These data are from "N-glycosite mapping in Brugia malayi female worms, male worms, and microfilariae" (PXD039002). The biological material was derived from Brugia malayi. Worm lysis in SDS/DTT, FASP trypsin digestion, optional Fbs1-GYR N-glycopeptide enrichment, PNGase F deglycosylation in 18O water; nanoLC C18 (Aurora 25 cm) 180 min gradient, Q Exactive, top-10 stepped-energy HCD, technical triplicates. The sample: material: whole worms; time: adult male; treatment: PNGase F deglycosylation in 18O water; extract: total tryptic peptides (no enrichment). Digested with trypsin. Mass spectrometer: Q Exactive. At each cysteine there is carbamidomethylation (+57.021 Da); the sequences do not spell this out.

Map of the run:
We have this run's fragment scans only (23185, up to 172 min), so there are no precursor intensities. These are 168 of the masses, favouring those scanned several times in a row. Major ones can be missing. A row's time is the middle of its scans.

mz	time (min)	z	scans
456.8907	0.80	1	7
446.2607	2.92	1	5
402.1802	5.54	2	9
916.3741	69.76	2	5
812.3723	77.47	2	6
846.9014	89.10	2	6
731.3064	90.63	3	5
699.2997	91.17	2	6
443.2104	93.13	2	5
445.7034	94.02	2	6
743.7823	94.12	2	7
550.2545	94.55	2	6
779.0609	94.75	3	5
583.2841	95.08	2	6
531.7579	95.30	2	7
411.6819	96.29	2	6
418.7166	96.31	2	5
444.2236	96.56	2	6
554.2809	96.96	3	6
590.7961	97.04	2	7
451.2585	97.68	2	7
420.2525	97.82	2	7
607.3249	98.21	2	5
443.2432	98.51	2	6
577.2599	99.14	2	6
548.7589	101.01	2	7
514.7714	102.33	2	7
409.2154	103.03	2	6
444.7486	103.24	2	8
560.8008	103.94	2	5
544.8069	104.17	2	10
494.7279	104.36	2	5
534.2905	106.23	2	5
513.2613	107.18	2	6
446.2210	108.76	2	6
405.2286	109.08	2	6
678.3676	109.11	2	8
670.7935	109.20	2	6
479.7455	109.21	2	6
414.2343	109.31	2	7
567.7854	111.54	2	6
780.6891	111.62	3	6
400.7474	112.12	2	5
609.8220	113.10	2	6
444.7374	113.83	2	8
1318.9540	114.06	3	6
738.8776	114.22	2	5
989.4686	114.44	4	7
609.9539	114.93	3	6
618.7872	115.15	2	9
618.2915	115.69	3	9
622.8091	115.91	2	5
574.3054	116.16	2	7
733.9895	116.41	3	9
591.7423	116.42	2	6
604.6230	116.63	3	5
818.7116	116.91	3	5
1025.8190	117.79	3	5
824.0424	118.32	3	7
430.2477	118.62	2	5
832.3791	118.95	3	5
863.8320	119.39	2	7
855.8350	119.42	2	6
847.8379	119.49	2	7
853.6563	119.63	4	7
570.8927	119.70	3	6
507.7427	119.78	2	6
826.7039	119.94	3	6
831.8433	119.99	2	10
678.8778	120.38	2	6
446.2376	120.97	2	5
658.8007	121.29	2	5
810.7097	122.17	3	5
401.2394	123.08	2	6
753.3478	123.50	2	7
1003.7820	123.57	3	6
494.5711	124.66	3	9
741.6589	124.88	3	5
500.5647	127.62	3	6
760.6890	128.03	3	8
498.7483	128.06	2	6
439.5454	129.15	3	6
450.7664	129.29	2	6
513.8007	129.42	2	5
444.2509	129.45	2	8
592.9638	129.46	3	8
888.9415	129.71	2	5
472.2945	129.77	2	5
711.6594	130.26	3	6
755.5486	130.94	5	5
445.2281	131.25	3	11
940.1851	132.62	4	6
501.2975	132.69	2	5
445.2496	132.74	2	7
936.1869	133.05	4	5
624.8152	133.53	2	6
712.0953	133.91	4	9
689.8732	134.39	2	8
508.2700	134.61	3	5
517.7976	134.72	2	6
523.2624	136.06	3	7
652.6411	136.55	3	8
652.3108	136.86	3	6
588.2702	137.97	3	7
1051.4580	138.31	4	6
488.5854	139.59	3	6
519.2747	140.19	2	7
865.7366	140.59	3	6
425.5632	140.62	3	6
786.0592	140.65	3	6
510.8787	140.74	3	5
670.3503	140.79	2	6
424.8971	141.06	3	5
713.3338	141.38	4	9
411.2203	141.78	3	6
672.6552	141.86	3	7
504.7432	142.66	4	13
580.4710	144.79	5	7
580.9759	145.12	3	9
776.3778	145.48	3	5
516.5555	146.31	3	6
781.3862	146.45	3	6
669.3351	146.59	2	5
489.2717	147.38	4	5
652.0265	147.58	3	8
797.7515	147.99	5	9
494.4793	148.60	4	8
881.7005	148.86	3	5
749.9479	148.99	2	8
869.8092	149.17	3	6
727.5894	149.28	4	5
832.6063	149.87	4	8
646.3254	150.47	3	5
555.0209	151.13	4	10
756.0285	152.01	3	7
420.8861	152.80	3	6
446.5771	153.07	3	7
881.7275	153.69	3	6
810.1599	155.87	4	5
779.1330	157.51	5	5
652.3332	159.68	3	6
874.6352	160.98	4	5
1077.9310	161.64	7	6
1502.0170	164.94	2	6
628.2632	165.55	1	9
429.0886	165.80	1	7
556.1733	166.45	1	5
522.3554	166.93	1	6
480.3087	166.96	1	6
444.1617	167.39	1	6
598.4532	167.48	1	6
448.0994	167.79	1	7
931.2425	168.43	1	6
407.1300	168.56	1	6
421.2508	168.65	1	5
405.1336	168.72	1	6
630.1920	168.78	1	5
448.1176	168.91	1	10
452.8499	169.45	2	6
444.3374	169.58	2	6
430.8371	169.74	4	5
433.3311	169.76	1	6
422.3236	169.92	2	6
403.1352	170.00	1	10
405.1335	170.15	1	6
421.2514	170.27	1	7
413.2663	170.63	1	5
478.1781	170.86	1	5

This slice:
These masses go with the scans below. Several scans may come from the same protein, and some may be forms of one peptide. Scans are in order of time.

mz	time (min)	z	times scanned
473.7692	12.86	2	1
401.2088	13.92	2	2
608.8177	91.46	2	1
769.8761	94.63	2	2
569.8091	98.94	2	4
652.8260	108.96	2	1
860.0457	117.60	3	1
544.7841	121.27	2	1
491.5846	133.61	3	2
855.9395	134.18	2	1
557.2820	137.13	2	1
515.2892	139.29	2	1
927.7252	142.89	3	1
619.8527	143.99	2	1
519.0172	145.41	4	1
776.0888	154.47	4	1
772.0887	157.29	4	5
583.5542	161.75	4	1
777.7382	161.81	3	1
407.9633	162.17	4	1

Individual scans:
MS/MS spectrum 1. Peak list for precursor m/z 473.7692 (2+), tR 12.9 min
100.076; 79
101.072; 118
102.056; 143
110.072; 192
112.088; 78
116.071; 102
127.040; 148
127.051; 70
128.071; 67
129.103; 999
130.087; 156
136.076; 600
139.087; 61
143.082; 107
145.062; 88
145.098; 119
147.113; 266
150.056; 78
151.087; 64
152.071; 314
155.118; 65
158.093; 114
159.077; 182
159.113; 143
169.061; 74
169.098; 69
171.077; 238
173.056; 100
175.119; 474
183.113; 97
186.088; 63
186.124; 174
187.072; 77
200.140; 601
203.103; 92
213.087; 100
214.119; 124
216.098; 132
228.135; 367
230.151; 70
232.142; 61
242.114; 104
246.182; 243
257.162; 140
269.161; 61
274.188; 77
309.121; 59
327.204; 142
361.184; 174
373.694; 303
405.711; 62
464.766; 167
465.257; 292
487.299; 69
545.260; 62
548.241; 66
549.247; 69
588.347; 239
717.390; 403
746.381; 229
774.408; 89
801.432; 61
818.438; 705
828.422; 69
Putative IDs: {"KTETNVVR": 0.99}
Fragment ions:
E immonium	102.06
R-NH3 immonium	112.09
y(1)-NH3	158.09
y(1)	175.12
b(2)	230.15
y(2)-NH3	257.16
y(2)	274.19
precursor-H2O²⁺	464.77
precursor-NH3²⁺	465.26
y(4)	487.30
y(5)	588.35
y(6)	717.39
y(7)	818.44

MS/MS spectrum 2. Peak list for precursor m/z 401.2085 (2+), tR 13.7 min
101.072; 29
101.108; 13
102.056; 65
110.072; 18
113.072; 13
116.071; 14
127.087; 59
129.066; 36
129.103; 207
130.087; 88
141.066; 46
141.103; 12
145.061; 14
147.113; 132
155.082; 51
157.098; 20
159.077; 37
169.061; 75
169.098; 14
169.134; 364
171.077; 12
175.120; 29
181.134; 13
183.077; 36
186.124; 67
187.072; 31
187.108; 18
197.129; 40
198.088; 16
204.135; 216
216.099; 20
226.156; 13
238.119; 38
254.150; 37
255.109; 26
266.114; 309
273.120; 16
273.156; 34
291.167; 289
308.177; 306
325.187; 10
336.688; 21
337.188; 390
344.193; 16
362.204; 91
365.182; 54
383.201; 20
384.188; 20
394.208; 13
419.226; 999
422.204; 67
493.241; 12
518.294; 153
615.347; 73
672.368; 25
Putative IDs: {"EGPVGASGK": 0.99}
Fragment ions:
internal GA-CO	101.07
K immonium	101.11
a(1)	102.06
internal GP-CO	127.09
internal GA	129.07
y(1)-H2O	129.10
y(1)-NH3	130.09
internal SG	145.06
y(1)	147.11
internal GP	155.08
internal VG	157.10
a(2)	159.08
b(2)-H2O	169.06
internal PV-CO	169.13
y(2)-H2O	186.12
b(2)	187.07
y(2)-NH3	187.11
internal PV	197.13
internal GAS-H2O	198.09
y(2)	204.14
internal GAS	216.10
internal GPV	254.15
b(3)-H2O	266.11
internal GASG	273.12
y(3)-H2O	273.16
y(3)	291.17
y(7)²⁺	308.18
internal PVGA	325.19
y(8)²⁺	336.69
y(4)-H2O	344.19
y(4)	362.20
b(4)-H2O	365.18
y(5)	419.23
b(5)-H2O	422.20
b(6)-H2O	493.24
y(6)	518.29
y(7)	615.35
y(8)	672.37

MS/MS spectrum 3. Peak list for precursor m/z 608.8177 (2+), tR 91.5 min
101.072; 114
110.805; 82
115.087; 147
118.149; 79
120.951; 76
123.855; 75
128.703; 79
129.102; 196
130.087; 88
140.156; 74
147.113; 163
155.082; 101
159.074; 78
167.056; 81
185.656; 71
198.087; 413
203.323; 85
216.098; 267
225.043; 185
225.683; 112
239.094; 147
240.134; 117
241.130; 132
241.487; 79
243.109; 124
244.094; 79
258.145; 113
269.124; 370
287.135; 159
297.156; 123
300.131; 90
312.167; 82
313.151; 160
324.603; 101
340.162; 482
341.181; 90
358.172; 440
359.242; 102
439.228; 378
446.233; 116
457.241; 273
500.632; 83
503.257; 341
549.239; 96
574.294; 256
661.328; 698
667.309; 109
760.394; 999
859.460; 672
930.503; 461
Putative IDs: {"GGTAAVVSAGGGGQK": 0.99}
Fragment ions:
Q immonium	101.07
y(1)-H2O	129.10
y(1)-NH3	130.09
y(1)	147.11
b(3)-H2O	198.09
b(3)	216.10
internal GGQ	243.11
y(2)-NH3	258.15
b(4)-H2O	269.12
b(4)	287.14
internal GGGQ	300.13
b(5)-H2O	340.16
b(5)	358.17
b(6)-H2O	439.23
y(5)	446.23
b(6)	457.24
y(6)	503.26
y(7)	574.29
y(8)	661.33
y(9)	760.39
y(10)	859.46
y(11)	930.50

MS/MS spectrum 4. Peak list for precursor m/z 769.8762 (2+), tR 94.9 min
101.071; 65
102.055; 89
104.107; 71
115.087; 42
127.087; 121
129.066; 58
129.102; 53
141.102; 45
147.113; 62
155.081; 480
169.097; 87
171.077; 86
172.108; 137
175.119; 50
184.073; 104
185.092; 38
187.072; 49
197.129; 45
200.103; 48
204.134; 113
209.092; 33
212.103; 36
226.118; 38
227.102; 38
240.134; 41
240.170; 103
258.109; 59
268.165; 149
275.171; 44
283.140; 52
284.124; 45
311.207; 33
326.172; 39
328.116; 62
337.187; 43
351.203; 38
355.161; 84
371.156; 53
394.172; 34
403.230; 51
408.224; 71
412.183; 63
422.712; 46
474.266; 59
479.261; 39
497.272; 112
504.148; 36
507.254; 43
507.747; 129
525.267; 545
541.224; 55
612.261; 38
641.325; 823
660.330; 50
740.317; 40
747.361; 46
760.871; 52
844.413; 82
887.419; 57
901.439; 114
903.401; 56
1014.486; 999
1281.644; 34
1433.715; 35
Putative IDs: {"AGEPGLP[+15.9949]GPSGEAGAAGK": 0.90}
Fragment ions:
a(2)	101.07
E immonium	102.06
internal PG-CO	127.09
b(2)	129.07
y(1)-H2O	129.10
y(1)	147.11
internal PG	155.08
internal P[+15.9949]G	171.08
internal PS	185.09
internal GE	187.07
internal AGA	200.10
y(2)	204.13
internal EP-H2O	209.09
internal EP	227.10
b(3)	258.11
internal PGL	268.17
y(3)	275.17
internal GEP	284.12
b(4)	355.16
internal PSGE	371.16
b(5)-H2O	394.17
y(5)	403.23
b(5)	412.18
y(10)²⁺	422.71
y(6)	474.27
a(6)	497.27
b(6)-H2O	507.25
y(12)²⁺	507.75
b(6)	525.27
internal P[+15.9949]GPSGE	541.22
y(15)²⁺	641.33
y(8)	660.33
y(9)	747.36
precursor-H2O²⁺	760.87
y(10)	844.41
y(11)	901.44
y(12)	1014.49
y(15)	1281.64

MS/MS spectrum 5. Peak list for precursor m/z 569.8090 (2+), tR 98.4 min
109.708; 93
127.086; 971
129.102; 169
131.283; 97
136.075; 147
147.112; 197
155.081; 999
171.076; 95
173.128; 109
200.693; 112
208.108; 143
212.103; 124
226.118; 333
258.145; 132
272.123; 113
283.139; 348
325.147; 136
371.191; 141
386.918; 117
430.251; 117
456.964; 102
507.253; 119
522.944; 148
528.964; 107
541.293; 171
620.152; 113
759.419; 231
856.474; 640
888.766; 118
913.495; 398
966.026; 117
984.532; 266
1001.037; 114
Putative IDs: {"GPAGPP[+15.9949]GTVIEK": 0.70}
Fragment ions:
a(2)	127.09
y(1)-H2O	129.10
y(1)	147.11
b(2)	155.08
internal P[+15.9949]G	171.08
b(3)-H2O	208.11
b(3)	226.12
y(2)-H2O	258.15
internal P[+15.9949]GT	272.12
b(4)	283.14
internal GPP[+15.9949]G	325.15
internal P[+15.9949]GTV	371.19
y(11)²⁺	541.29
y(7)	759.42
y(8)	856.47
y(9)	913.50
y(10)	984.53

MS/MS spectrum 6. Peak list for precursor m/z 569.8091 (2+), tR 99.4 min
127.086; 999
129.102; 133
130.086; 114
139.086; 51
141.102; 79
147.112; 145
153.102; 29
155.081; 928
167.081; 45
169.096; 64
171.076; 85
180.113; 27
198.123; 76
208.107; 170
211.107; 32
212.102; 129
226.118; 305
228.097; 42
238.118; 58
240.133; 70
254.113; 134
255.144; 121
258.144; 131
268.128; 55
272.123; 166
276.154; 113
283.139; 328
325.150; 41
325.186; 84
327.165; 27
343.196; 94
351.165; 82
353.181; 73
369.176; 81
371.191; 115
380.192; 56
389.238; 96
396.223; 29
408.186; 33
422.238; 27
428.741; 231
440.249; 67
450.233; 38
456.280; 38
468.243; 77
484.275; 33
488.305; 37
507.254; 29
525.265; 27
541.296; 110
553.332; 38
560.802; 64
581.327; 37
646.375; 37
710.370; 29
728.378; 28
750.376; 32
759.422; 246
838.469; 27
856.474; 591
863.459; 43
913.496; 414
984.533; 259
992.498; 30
Putative IDs: {"GPAGPP[+15.9949]GTVIEK": 0.75}
Fragment ions:
a(2)	127.09
y(1)-H2O	129.10
y(1)-NH3	130.09
internal PA-CO	141.10
y(1)	147.11
b(2)	155.08
internal PA	169.10
internal P[+15.9949]G	171.08
a(3)	198.12
b(3)-H2O	208.11
internal PP[+15.9949]	211.11
b(3)	226.12
internal P[+15.9949]GT-H2O	254.11
a(4)	255.14
y(2)-H2O	258.14
internal GPP[+15.9949]	268.13
internal P[+15.9949]GT	272.12
y(2)	276.15
b(4)	283.14
internal GPP[+15.9949]G	325.15
internal PP[+15.9949]GT	369.18
internal P[+15.9949]GTV	371.19
b(5)	380.19
y(3)	389.24
y(8)²⁺	428.74
internal PP[+15.9949]GTV	468.24
internal P[+15.9949]GTVI	484.28
y(4)	488.31
y(11)²⁺	541.30
precursor-H2O²⁺	560.80
internal PP[+15.9949]GTVI	581.33
y(6)	646.38
b(9)	750.38
y(7)	759.42
y(8)-H2O	838.47
y(8)	856.47
b(10)	863.46
y(9)	913.50
y(10)	984.53
b(11)	992.50

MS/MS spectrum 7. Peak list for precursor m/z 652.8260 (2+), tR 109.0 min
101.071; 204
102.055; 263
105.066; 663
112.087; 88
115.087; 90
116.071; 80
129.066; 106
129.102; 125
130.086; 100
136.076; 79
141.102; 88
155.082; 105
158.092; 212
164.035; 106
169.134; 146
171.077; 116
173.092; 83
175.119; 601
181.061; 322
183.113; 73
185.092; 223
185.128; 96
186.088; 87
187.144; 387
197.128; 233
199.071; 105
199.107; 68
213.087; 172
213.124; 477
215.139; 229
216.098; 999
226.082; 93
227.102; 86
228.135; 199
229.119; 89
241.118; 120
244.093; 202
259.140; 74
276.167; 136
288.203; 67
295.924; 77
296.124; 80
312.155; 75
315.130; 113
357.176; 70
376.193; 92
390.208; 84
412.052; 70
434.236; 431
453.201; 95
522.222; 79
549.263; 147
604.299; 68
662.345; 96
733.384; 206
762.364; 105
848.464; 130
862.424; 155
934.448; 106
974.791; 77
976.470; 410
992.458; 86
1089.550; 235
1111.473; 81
Putative IDs: {"SQINEALDGTTR": 0.99}
Fragment ions:
Q immonium	101.07
E immonium	102.06
R-NH3 immonium	112.09
y(1)-NH3	158.09
y(1)	175.12
b(2)-NH3	199.07
b(2)	216.10
y(2)-NH3	259.14
y(2)	276.17
b(3)-NH3	312.16
internal NEA	315.13
internal INE	357.18
y(4)	434.24
y(5)	549.26
y(6)	662.35
y(7)	733.38
y(8)	862.42
y(9)	976.47
y(10)	1089.55

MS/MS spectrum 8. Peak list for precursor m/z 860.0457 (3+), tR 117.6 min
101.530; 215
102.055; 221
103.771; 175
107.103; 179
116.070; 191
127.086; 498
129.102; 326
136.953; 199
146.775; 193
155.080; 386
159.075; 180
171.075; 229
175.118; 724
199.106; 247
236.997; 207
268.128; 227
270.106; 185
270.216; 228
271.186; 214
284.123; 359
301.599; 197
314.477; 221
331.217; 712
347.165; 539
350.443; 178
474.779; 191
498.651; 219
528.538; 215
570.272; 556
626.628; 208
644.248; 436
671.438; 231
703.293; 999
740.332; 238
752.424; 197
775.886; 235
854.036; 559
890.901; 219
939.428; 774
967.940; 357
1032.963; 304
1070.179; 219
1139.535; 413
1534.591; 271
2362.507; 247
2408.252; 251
Putative IDs: {"TGSDGPEGPP[+15.9949]GDAGIDGPPGKPGSDGDR": 0.35}
Fragment ions:
E immonium	102.06
b(2)	159.08
y(1)	175.12
internal GPP[+15.9949]	268.13
internal DGP	270.11
internal GPE	284.12
y(3)	347.17
y(12)²⁺	570.27
b(7)	644.25
y(7)	703.29
precursor-H2O³⁺	854.04
y(19)²⁺	890.90
y(20)²⁺	939.43
y(21)²⁺	967.94
y(12)	1139.54

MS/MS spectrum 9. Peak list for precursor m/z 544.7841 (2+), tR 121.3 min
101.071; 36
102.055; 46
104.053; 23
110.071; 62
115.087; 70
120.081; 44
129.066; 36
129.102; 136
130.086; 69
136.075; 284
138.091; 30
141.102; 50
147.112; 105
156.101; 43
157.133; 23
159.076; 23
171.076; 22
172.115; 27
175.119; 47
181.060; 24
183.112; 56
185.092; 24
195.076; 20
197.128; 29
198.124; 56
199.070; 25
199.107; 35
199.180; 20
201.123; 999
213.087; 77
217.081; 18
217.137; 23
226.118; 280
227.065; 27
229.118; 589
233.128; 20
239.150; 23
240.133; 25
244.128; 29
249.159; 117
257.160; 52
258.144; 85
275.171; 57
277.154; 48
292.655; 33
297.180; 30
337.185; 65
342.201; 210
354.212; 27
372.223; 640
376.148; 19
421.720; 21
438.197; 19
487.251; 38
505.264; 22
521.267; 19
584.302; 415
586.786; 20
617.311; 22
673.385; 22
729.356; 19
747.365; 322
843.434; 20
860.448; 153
Putative IDs: {"DLLYPDPQK": 0.99}
Fragment ions:
Q immonium	101.07
y(1)-H2O	129.10
y(1)-NH3	130.09
Y immonium	136.08
y(1)	147.11
internal PD-CO	185.09
internal PQ-CO	198.12
a(2)	201.12
internal PD	213.09
internal PQ	226.12
b(2)	229.12
y(4)²⁺	244.13
internal LY-CO	249.16
y(2)-H2O	257.16
y(2)-NH3	258.14
y(2)	275.17
internal LY	277.15
y(5)²⁺	292.66
b(3)	342.20
y(3)-H2O	354.21
y(3)	372.22
internal YPD	376.15
y(7)-H2O²⁺	421.72
internal PDPQ	438.20
y(4)	487.25
b(4)	505.26
y(5)	584.30
y(6)-H2O	729.36
y(6)	747.37
y(7)	860.45

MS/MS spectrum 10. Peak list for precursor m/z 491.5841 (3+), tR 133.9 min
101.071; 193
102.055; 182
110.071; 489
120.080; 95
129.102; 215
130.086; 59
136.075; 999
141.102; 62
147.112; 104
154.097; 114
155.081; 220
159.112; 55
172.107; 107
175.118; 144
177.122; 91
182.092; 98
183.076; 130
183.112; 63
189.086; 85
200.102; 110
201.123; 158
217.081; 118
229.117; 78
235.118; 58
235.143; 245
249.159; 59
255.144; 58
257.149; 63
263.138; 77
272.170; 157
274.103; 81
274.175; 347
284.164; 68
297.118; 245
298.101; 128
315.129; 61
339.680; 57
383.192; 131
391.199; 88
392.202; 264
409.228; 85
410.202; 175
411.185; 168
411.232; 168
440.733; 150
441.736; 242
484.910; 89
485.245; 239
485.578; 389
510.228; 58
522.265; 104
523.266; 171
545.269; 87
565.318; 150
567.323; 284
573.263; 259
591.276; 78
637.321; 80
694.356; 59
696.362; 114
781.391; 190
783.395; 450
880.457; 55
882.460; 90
Putative IDs: {"QADLYVSEGVHPR isolated at M+2": 0.99}
Fragment ions:
a(1)	101.07
E immonium	102.06
H immonium	110.07
Y immonium	136.08
a(2)	172.11
y(1)	175.12
b(2)-H2O	182.09
b(2)-NH3	183.08
internal SE-CO	189.09
b(2)	200.10
internal DL-CO	201.12
internal SE	217.08
internal DL	229.12
internal HP	235.12
internal YV-CO	235.14
y(2)-NH3	255.14
internal YV	263.14
y(2)	272.17
internal SEG	274.10
b(3)-H2O	297.12
b(3)-NH3	298.10
b(3)	315.13
y(7)²⁺	391.20
y(3)-NH3	392.20
y(3)	409.23
b(4)-H2O	410.20
b(4)-NH3	411.19
y(8)²⁺	440.73
precursor-H2O³⁺	484.91
precursor-H2O³⁺ isotope	485.25
precursor-H2O³⁺ 2nd isotope	485.58
y(9)²⁺	522.27
y(5)	565.32
b(5)-H2O	573.26
b(5)	591.28
y(6)	694.36
y(7)	781.39
y(8)	880.46

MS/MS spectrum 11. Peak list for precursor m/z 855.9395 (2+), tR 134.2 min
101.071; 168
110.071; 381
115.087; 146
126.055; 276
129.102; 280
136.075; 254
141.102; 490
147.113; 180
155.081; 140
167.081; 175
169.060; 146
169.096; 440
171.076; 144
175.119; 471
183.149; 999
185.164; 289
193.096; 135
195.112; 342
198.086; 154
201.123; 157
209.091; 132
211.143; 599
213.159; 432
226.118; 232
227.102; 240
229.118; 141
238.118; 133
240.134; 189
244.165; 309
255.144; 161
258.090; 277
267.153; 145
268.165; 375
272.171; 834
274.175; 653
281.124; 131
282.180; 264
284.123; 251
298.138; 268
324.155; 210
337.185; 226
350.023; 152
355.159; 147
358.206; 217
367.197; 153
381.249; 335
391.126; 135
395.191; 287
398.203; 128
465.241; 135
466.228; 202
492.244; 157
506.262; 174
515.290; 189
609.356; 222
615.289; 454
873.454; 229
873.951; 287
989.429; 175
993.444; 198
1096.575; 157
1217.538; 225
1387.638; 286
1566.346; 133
Putative IDs: {"IPIGLDITSGEPCNPK": 0.99}
Fragment ions:
y(1)-H2O	129.10
y(1)	147.11
a(2)	183.15
b(2)	211.14
y(2)	244.17
internal PIG	268.17
internal GEP	284.12
y(3)	358.21
b(4)	381.25
b(6)	609.36
y(5)	615.29
y(9)	989.43
b(11)	1096.58
y(11)	1217.54
y(13)	1387.64

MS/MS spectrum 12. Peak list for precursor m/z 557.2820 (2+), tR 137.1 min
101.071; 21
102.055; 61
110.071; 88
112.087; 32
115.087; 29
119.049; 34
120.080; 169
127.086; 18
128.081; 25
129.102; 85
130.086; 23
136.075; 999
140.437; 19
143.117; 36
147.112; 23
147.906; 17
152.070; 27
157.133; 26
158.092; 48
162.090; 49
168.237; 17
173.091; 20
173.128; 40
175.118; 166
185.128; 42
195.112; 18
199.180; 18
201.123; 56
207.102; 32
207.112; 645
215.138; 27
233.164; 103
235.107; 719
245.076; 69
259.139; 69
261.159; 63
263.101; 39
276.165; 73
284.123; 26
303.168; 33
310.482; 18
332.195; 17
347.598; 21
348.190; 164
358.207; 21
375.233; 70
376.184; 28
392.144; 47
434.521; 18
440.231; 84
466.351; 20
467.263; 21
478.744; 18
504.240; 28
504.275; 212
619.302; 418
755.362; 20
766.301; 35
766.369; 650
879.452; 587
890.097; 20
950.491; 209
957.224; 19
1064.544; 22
Putative IDs: {"YALFDEVTR": 0.99}
Fragment ions:
E immonium	102.06
R-NH3 immonium	112.09
F immonium	120.08
Y immonium	136.08
internal AL-CO	157.13
y(1)-NH3	158.09
internal VT-CO	173.13
y(1)	175.12
internal AL	185.13
internal VT	201.12
a(2)	207.11
internal LF-CO	233.16
b(2)	235.11
internal DE	245.08
y(2)-NH3	259.14
internal LF	261.16
internal FD	263.10
y(2)	276.17
internal ALF	332.20
b(3)	348.19
y(3)-NH3	358.21
y(3)	375.23
internal LFD	376.18
internal FDE	392.14
y(7)²⁺	440.23
y(4)	504.28
y(5)	619.30
y(6)	766.37
y(7)	879.45
y(8)	950.49

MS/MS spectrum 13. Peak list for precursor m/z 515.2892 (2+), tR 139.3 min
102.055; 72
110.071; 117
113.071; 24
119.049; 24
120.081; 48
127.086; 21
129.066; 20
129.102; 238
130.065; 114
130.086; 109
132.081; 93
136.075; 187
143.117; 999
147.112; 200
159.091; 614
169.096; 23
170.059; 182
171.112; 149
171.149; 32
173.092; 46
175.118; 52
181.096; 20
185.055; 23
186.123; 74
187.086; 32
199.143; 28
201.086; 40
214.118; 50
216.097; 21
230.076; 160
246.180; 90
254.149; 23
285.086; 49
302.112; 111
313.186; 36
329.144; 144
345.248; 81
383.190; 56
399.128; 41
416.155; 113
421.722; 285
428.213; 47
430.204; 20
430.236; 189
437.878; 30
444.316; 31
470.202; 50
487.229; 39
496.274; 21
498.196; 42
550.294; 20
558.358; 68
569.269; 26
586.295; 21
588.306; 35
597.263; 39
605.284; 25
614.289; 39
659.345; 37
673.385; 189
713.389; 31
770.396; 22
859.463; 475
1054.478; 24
Putative IDs: {"GIWDNVVVK": 0.99}
Fragment ions:
y(1)-H2O	129.10
y(1)-NH3	130.09
a(2)	143.12
y(1)	147.11
W immonium	159.09
b(2)	171.11
internal VV-CO	171.15
internal NV-CO	186.12
internal VV	199.14
internal NV	214.12
internal DN	230.08
y(2)	246.18
internal WD	302.11
internal NVV	313.19
internal DNV	329.14
y(3)	345.25
internal WDN	416.16
y(7)-NH3²⁺	421.72
internal DNVV	428.21
y(7)²⁺	430.24
y(4)	444.32
y(5)	558.36
y(6)	673.39
y(7)	859.46

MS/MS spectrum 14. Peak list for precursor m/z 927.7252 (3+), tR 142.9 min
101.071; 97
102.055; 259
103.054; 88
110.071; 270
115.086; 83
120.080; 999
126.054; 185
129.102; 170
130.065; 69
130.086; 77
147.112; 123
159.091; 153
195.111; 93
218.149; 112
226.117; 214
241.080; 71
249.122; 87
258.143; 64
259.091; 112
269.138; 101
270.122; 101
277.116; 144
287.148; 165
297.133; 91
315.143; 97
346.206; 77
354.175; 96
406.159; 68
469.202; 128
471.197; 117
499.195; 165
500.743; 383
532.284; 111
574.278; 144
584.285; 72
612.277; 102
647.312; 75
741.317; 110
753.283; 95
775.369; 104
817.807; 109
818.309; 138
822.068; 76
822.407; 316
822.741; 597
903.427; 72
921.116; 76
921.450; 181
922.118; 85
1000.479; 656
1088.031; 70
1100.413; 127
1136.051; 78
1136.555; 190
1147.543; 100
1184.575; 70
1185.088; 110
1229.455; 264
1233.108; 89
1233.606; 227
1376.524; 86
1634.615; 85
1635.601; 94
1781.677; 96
Putative IDs: {"METHIEEDDEFEEFPQQDWQAK": 0.99}
Fragment ions:
Q immonium	101.07
E immonium	102.06
H immonium	110.07
F immonium	120.08
y(1)-H2O	129.10
y(1)-NH3	130.09
y(1)	147.11
W immonium	159.09
y(2)	218.15
internal PQ	226.12
internal EE-H2O	241.08
internal EF-CO	249.12
internal EE	259.09
internal EF	277.12
internal WQ-CO	287.15
internal WQ	315.14
y(3)	346.21
internal PQQ	354.18
internal EFE	406.16
internal PQQD	469.20
a(4)	471.20
b(4)	499.20
y(8)²⁺	500.74
y(4)	532.28
y(9)²⁺	574.28
a(5)	584.29
b(5)	612.28
y(5)	647.31
b(6)	741.32
b(12)²⁺	753.28
y(6)	775.37
b(13)²⁺	817.81
b(13)²⁺ isotope	818.31
y(7)	903.43
y(8)	1000.48
b(9)	1100.41
y(9)	1147.54
b(10)	1229.46
b(11)	1376.52
b(13)	1634.62
b(14)	1781.68

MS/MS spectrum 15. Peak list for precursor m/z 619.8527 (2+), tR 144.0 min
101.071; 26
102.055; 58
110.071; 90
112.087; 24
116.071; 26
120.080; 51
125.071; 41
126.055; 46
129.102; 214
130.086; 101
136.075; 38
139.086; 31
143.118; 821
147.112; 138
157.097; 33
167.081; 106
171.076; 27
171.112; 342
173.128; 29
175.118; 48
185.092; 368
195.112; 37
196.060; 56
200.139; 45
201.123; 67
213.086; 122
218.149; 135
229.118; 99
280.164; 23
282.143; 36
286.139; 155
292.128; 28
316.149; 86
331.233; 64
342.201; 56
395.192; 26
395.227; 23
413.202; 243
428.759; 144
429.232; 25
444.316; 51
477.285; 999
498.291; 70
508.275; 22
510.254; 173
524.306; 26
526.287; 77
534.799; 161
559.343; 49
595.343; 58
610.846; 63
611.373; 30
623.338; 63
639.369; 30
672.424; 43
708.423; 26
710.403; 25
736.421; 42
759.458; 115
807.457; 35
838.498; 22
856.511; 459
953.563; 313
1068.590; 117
Putative IDs: {"GIDPPSLDLLAK": 0.99}
Fragment ions:
y(1)-H2O	129.10
y(1)-NH3	130.09
a(2)	143.12
y(1)	147.11
internal PS-CO	157.10
internal PS-H2O	167.08
b(2)	171.11
internal PS	185.09
internal PP	195.11
y(2)-H2O	200.14
y(2)-NH3	201.12
internal DP	213.09
y(2)	218.15
internal ID	229.12
internal PPS	282.14
b(3)	286.14
internal SLD	316.15
y(3)	331.23
internal LDL	342.20
internal PPSL	395.23
internal PSLD	413.20
y(8)²⁺	428.76
internal SLDL	429.23
y(4)	444.32
y(9)²⁺	477.29
internal PPSLD	510.25
y(10)-NH3²⁺	526.29
y(10)²⁺	534.80
y(5)	559.34
precursor-H2O²⁺	610.85
internal PPSLDL	623.34
internal PSLDLL	639.37
y(6)	672.42
y(7)	759.46
y(8)-H2O	838.50
y(8)	856.51
y(9)	953.56
y(10)	1068.59

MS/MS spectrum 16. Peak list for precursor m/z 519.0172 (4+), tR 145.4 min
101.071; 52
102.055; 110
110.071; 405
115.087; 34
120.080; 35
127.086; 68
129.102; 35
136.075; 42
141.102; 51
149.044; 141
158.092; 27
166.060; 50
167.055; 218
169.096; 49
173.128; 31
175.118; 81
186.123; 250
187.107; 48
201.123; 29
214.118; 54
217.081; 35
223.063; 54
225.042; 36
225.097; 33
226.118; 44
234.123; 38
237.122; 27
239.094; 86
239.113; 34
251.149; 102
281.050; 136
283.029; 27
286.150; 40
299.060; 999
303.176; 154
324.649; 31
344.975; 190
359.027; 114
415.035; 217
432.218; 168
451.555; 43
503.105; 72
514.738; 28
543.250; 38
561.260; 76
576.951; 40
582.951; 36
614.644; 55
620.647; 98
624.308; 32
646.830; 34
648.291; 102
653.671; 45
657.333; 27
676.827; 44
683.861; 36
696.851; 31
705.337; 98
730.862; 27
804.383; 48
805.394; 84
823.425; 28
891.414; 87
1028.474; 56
Putative IDs: {"NVIHTVGPQVHSGVSEEQR": 0.99}
Fragment ions:
Q immonium	101.07
E immonium	102.06
H immonium	110.07
y(1)-NH3	158.09
y(1)	175.12
a(2)	186.12
b(2)	214.12
y(2)-NH3	286.15
y(2)	303.18
y(5)²⁺	324.65
y(3)	432.22
y(12)³⁺	451.56
y(9)²⁺	514.74
y(4)-H2O	543.25
y(4)	561.26
y(16)³⁺	582.95
y(17)³⁺	620.65
y(5)	648.29
y(18)³⁺	653.67
y(12)²⁺	676.83
y(13)²⁺	705.34
y(7)	804.38
y(15)²⁺	805.39
y(8)	891.41
y(9)	1028.47

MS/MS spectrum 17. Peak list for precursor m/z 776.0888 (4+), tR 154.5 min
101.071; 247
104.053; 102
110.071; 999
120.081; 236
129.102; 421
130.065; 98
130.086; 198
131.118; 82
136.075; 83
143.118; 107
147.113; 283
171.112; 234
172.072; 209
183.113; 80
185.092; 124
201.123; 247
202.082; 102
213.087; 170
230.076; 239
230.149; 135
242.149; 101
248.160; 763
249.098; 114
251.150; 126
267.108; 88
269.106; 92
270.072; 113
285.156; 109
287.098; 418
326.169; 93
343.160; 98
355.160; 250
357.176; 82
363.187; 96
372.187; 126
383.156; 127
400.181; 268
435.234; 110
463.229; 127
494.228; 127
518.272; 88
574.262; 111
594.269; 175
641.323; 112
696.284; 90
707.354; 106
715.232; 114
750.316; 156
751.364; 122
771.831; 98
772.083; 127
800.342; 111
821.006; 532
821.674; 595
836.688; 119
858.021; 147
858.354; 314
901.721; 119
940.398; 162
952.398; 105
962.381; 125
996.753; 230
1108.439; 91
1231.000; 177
Putative IDs: {"IGNDLQPDLHMIEMQEM[+15.9949]QHESDMDTK": 0.40, "IGNDLQPDLHMIEM[+15.9949]QEMQHESDMDTK": 0.30, "IGNDLQPDLHM[+15.9949]IEMQEMQHESDMDTK": 0.20}
Localization is not certain.
Fragment ions (first sequence):
Q immonium	101.07
M immonium	104.05
H immonium	110.07
y(1)-H2O	129.10
y(1)-NH3	130.09
a(2)	143.12
y(1)	147.11
b(2)	171.11
internal GN	172.07
internal PD-CO	185.09
internal ND-CO	202.08
internal PD	213.09
internal ND	230.08
y(2)-H2O	230.15
internal LQ	242.15
y(2)	248.16
internal HE-H2O	249.10
internal LH	251.15
internal HE	267.11
internal HM	269.11
b(3)	285.16
internal GND	287.10
internal PDL	326.17
internal NDL	343.16
internal DLQ	357.18
y(3)	363.19
a(4)	372.19
b(4)-NH3	383.16
b(4)	400.18
internal PDLH	463.23
y(4)	494.23
internal PDLHM	594.27
b(6)	641.32
y(6)	696.28
internal PDLHMI	707.35
y(18)³⁺	750.32
precursor-NH3⁴⁺	771.83
precursor-NH3⁴⁺ isotope	772.08
y(20)³⁺	821.01
y(8)	962.38
y(25)³⁺	996.75
y(20)²⁺	1231.00

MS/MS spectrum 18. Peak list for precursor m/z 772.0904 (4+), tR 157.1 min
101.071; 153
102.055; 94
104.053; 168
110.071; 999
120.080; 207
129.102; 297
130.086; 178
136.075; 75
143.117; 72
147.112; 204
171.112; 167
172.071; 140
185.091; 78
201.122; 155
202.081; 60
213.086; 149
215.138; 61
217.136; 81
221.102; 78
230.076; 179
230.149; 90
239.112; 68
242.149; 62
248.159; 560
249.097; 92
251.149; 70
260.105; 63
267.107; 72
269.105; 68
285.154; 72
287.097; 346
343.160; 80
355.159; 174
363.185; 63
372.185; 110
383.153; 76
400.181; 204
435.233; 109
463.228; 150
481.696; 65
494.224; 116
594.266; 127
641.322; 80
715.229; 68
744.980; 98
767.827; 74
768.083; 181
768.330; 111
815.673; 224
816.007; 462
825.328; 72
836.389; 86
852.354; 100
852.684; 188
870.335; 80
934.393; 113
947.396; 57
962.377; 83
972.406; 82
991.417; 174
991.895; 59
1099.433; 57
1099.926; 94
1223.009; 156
Putative IDs: {"IGNDLQPDLHMIEMQEMQHESDMDTK": 0.99}
Fragment ions:
Q immonium	101.07
E immonium	102.06
M immonium	104.05
H immonium	110.07
y(1)-H2O	129.10
y(1)-NH3	130.09
a(2)	143.12
y(1)	147.11
b(2)	171.11
internal GN	172.07
internal PD-CO	185.09
internal ND-CO	202.08
internal PD	213.09
internal ND	230.08
y(2)-H2O	230.15
internal HE-CO	239.11
internal LQ	242.15
y(2)	248.16
internal HE-H2O	249.10
internal LH	251.15
internal MQ	260.11
internal HE	267.11
internal HM	269.11
b(3)	285.15
internal GND	287.10
internal NDL	343.16
y(3)	363.19
a(4)	372.19
b(4)-NH3	383.15
b(4)	400.18
internal PDLH	463.23
y(8)²⁺	481.70
y(4)	494.22
internal PDLHM	594.27
b(6)	641.32
y(18)³⁺	744.98
precursor-NH3⁴⁺	767.83
precursor-NH3⁴⁺ isotope	768.08
precursor-NH3⁴⁺ 2nd isotope	768.33
y(20)³⁺	815.67
y(20)³⁺ isotope	816.01
y(7)	825.33
y(23)³⁺	934.39
y(8)	962.38
y(24)³⁺	972.41
y(25)³⁺	991.42
y(16)²⁺	991.90
y(20)²⁺	1223.01

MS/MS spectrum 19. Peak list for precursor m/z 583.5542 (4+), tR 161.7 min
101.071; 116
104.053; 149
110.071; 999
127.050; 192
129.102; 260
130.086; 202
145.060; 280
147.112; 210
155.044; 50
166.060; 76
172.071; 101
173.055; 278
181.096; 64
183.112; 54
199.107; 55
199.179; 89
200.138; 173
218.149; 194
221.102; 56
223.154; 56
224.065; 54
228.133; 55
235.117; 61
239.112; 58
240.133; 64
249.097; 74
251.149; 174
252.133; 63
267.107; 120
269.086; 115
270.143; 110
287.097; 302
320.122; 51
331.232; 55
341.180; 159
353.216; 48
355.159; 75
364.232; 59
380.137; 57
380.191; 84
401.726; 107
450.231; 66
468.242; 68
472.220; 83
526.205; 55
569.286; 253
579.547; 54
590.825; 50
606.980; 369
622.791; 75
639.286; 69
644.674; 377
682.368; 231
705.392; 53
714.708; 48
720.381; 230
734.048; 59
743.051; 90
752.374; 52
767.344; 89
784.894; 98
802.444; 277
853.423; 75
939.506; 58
Putative IDs: {"DGNILLHEMQIQHPTAAMIAK": 0.99}
Fragment ions:
Q immonium	101.07
M immonium	104.05
H immonium	110.07
y(1)-H2O	129.10
y(1)-NH3	130.09
a(2)	145.06
y(1)	147.11
b(2)-H2O	155.04
internal GN	172.07
b(2)	173.06
internal PT-H2O	181.10
internal PT	199.11
y(2)-H2O	200.14
y(2)	218.15
internal LH-CO	223.15
internal NI	228.13
internal HP	235.12
internal HE-CO	239.11
internal HE-H2O	249.10
internal LH	251.15
internal PTA-H2O	252.13
internal HE	267.11
b(3)-H2O	269.09
internal PTA	270.14
b(3)	287.10
y(3)	331.23
internal PTAA	341.18
internal LLH	364.23
internal LHE	380.19
y(8)²⁺	401.73
internal PTAAM	472.22
internal HEMQ	526.21
y(15)³⁺	569.29
y(11)²⁺	590.83
y(16)³⁺	606.98
y(17)³⁺	644.67
y(18)³⁺	682.37
y(7)	705.39
y(13)²⁺	720.38
y(14)²⁺	784.89
y(8)	802.44
y(15)²⁺	853.42
y(9)	939.51

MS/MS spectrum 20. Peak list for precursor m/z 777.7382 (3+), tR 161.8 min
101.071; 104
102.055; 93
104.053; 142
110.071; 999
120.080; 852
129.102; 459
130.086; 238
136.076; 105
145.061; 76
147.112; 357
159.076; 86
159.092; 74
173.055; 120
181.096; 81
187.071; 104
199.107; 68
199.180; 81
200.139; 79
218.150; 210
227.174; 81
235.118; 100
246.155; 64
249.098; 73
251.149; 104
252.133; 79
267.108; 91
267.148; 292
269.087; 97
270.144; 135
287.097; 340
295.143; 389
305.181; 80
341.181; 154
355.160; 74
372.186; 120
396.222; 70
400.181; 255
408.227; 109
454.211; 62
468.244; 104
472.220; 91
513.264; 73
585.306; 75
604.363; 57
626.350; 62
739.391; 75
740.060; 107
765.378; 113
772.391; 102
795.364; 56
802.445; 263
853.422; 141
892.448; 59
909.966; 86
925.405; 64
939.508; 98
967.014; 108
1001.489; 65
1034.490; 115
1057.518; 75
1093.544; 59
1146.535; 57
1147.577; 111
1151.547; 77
The same neutral mass as scan 19, at another charge and at about the same time. Recurring here: that scan's b(2), b(3), y(1), y(2), y(8), y(9) and y(15)²⁺.
Putative IDs: {"DGNILLHEMQIQHPTAAMIAK": 0.99}
Fragment ions:
Q immonium	101.07
E immonium	102.06
M immonium	104.05
H immonium	110.07
y(1)-H2O	129.10
y(1)-NH3	130.09
a(2)	145.06
y(1)	147.11
b(2)	173.06
internal PT-H2O	181.10
internal PT	199.11
internal IL-CO	199.18
y(2)-H2O	200.14
y(2)	218.15
internal IL	227.17
internal HP	235.12
internal HE-H2O	249.10
internal LH	251.15
internal PTA-H2O	252.13
internal HE	267.11
b(3)-H2O	269.09
internal PTA	270.14
b(3)	287.10
internal PTAA	341.18
a(4)	372.19
b(4)	400.18
internal PTAAM	472.22
b(5)	513.26
internal PTAAMI	585.31
b(6)	626.35
y(20)³⁺	739.39
b(13)²⁺	765.38
y(8)	802.45
y(15)²⁺	853.42
b(8)	892.45
y(16)²⁺	909.97
y(9)	939.51
b(19)²⁺	1057.52
b(10)	1151.55

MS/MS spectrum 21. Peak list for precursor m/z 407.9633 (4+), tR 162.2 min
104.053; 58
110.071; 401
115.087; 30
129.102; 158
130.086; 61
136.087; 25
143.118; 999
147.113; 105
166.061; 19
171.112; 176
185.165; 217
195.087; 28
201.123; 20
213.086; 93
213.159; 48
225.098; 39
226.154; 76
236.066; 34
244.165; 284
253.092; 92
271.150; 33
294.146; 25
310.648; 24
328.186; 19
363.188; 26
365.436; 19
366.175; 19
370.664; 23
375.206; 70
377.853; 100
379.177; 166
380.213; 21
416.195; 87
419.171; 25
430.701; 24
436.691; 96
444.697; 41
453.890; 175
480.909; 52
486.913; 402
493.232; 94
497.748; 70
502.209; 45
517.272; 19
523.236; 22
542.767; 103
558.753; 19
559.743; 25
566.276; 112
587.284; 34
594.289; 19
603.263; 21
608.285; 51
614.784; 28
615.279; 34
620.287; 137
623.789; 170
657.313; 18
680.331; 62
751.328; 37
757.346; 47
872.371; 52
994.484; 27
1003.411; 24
Putative IDs: {"GLVLDHGGRHPDMPK": 0.99}
Fragment ions:
M immonium	104.05
H immonium	110.07
y(1)-H2O	129.10
y(1)-NH3	130.09
a(2)	143.12
y(1)	147.11
b(2)	171.11
internal LV-CO	185.17
internal HG	195.09
internal PD	213.09
internal LV	213.16
internal DH-CO	225.10
y(2)-H2O	226.15
y(2)	244.17
internal DH	253.09
internal GGR	271.15
y(5)²⁺	294.15
internal VLD	328.19
y(13)⁴⁺	365.44
internal LDH	366.18
y(3)	375.21
y(10)³⁺	377.85
y(11)³⁺	416.20
y(12)³⁺	453.89
y(13)³⁺	486.91
y(9)²⁺	497.75
y(10)²⁺	566.28
y(5)	587.28
y(11)-H2O²⁺	614.78
y(11)-NH3²⁺	615.28
y(11)²⁺	623.79
y(12)²⁺	680.33
y(9)	994.48

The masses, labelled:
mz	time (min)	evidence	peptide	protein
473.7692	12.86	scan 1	KTETNVVR	bma-let-92.1
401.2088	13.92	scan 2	EGPVGASGK	Bm5663 (A0A0J9YA43)
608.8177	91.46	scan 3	GGTAAVVSAGGGGQK	Uncharacterized protein (A8NMN1)
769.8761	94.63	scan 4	AGEPGLP[+15.9949]GPSGEAGAAGK	Bm5663 (A0A0J9YA43)
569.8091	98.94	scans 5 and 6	GPAGPP[+15.9949]GTVIEK (uncertain)	Bm5663 (A0A0J9YA43), if the peptide is right
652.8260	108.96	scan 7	SQINEALDGTTR	Bm4155 (A0A0H5RZM6)
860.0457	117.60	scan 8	TGSDGPEGPP[+15.9949]GDAGIDGPPGKPGSDGDR (only a guess)	Bm5663 (A0A0J9YA43), if the peptide is right
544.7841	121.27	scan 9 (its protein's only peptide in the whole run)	DLLYPDPQK	bma-rps-27 (rests on one peptide)
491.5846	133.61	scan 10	QADLYVSEGVHPR isolated at M+2	bma-cct-6
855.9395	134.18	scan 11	IPIGLDITSGEPCNPK	bma-cct-6
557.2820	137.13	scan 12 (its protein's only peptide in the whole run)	YALFDEVTR	Sulfhydryl oxidase (A0A4E9EZ91) (rests on one peptide)
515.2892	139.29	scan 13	GIWDNVVVK	bma-cct-6
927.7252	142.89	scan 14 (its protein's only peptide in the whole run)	METHIEEDDEFEEFPQQDWQAK	Bma-dss-1 (rests on one peptide)
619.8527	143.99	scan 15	GIDPPSLDLLAK	bma-cct-6
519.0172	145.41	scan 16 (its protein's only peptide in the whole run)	NVIHTVGPQVHSGVSEEQR	Bm1692 (A0A0H5S8S4) (rests on one peptide)
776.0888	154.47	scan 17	IGNDLQPDLHMIEMQEM[+15.9949]QHESDMDTK (site uncertain)	bma-cct-6
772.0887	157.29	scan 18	IGNDLQPDLHMIEMQEMQHESDMDTK	bma-cct-6
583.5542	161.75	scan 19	DGNILLHEMQIQHPTAAMIAK	bma-cct-6
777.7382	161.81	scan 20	DGNILLHEMQIQHPTAAMIAK	bma-cct-6
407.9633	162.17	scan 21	GLVLDHGGRHPDMPK	bma-cct-6

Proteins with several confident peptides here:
- Scans 2 and 4: 2 peptides of Bm5663 (Bm5663, A0A0J9YA43). These scans cover residues 223-249 of its 301 residues. Scans 5, 6 and 8 may belong here too.
- Scans 10, 11, 13, 15, 17, 18, 19, 20 and 21: 7 peptides of BMA-CCT-6, isoform a (bma-cct-6, A0A0K0IYN9). These scans cover residues 59-79, 105-117, 181-206, 210-224, 303-314 and 484-508 of its 540 residues.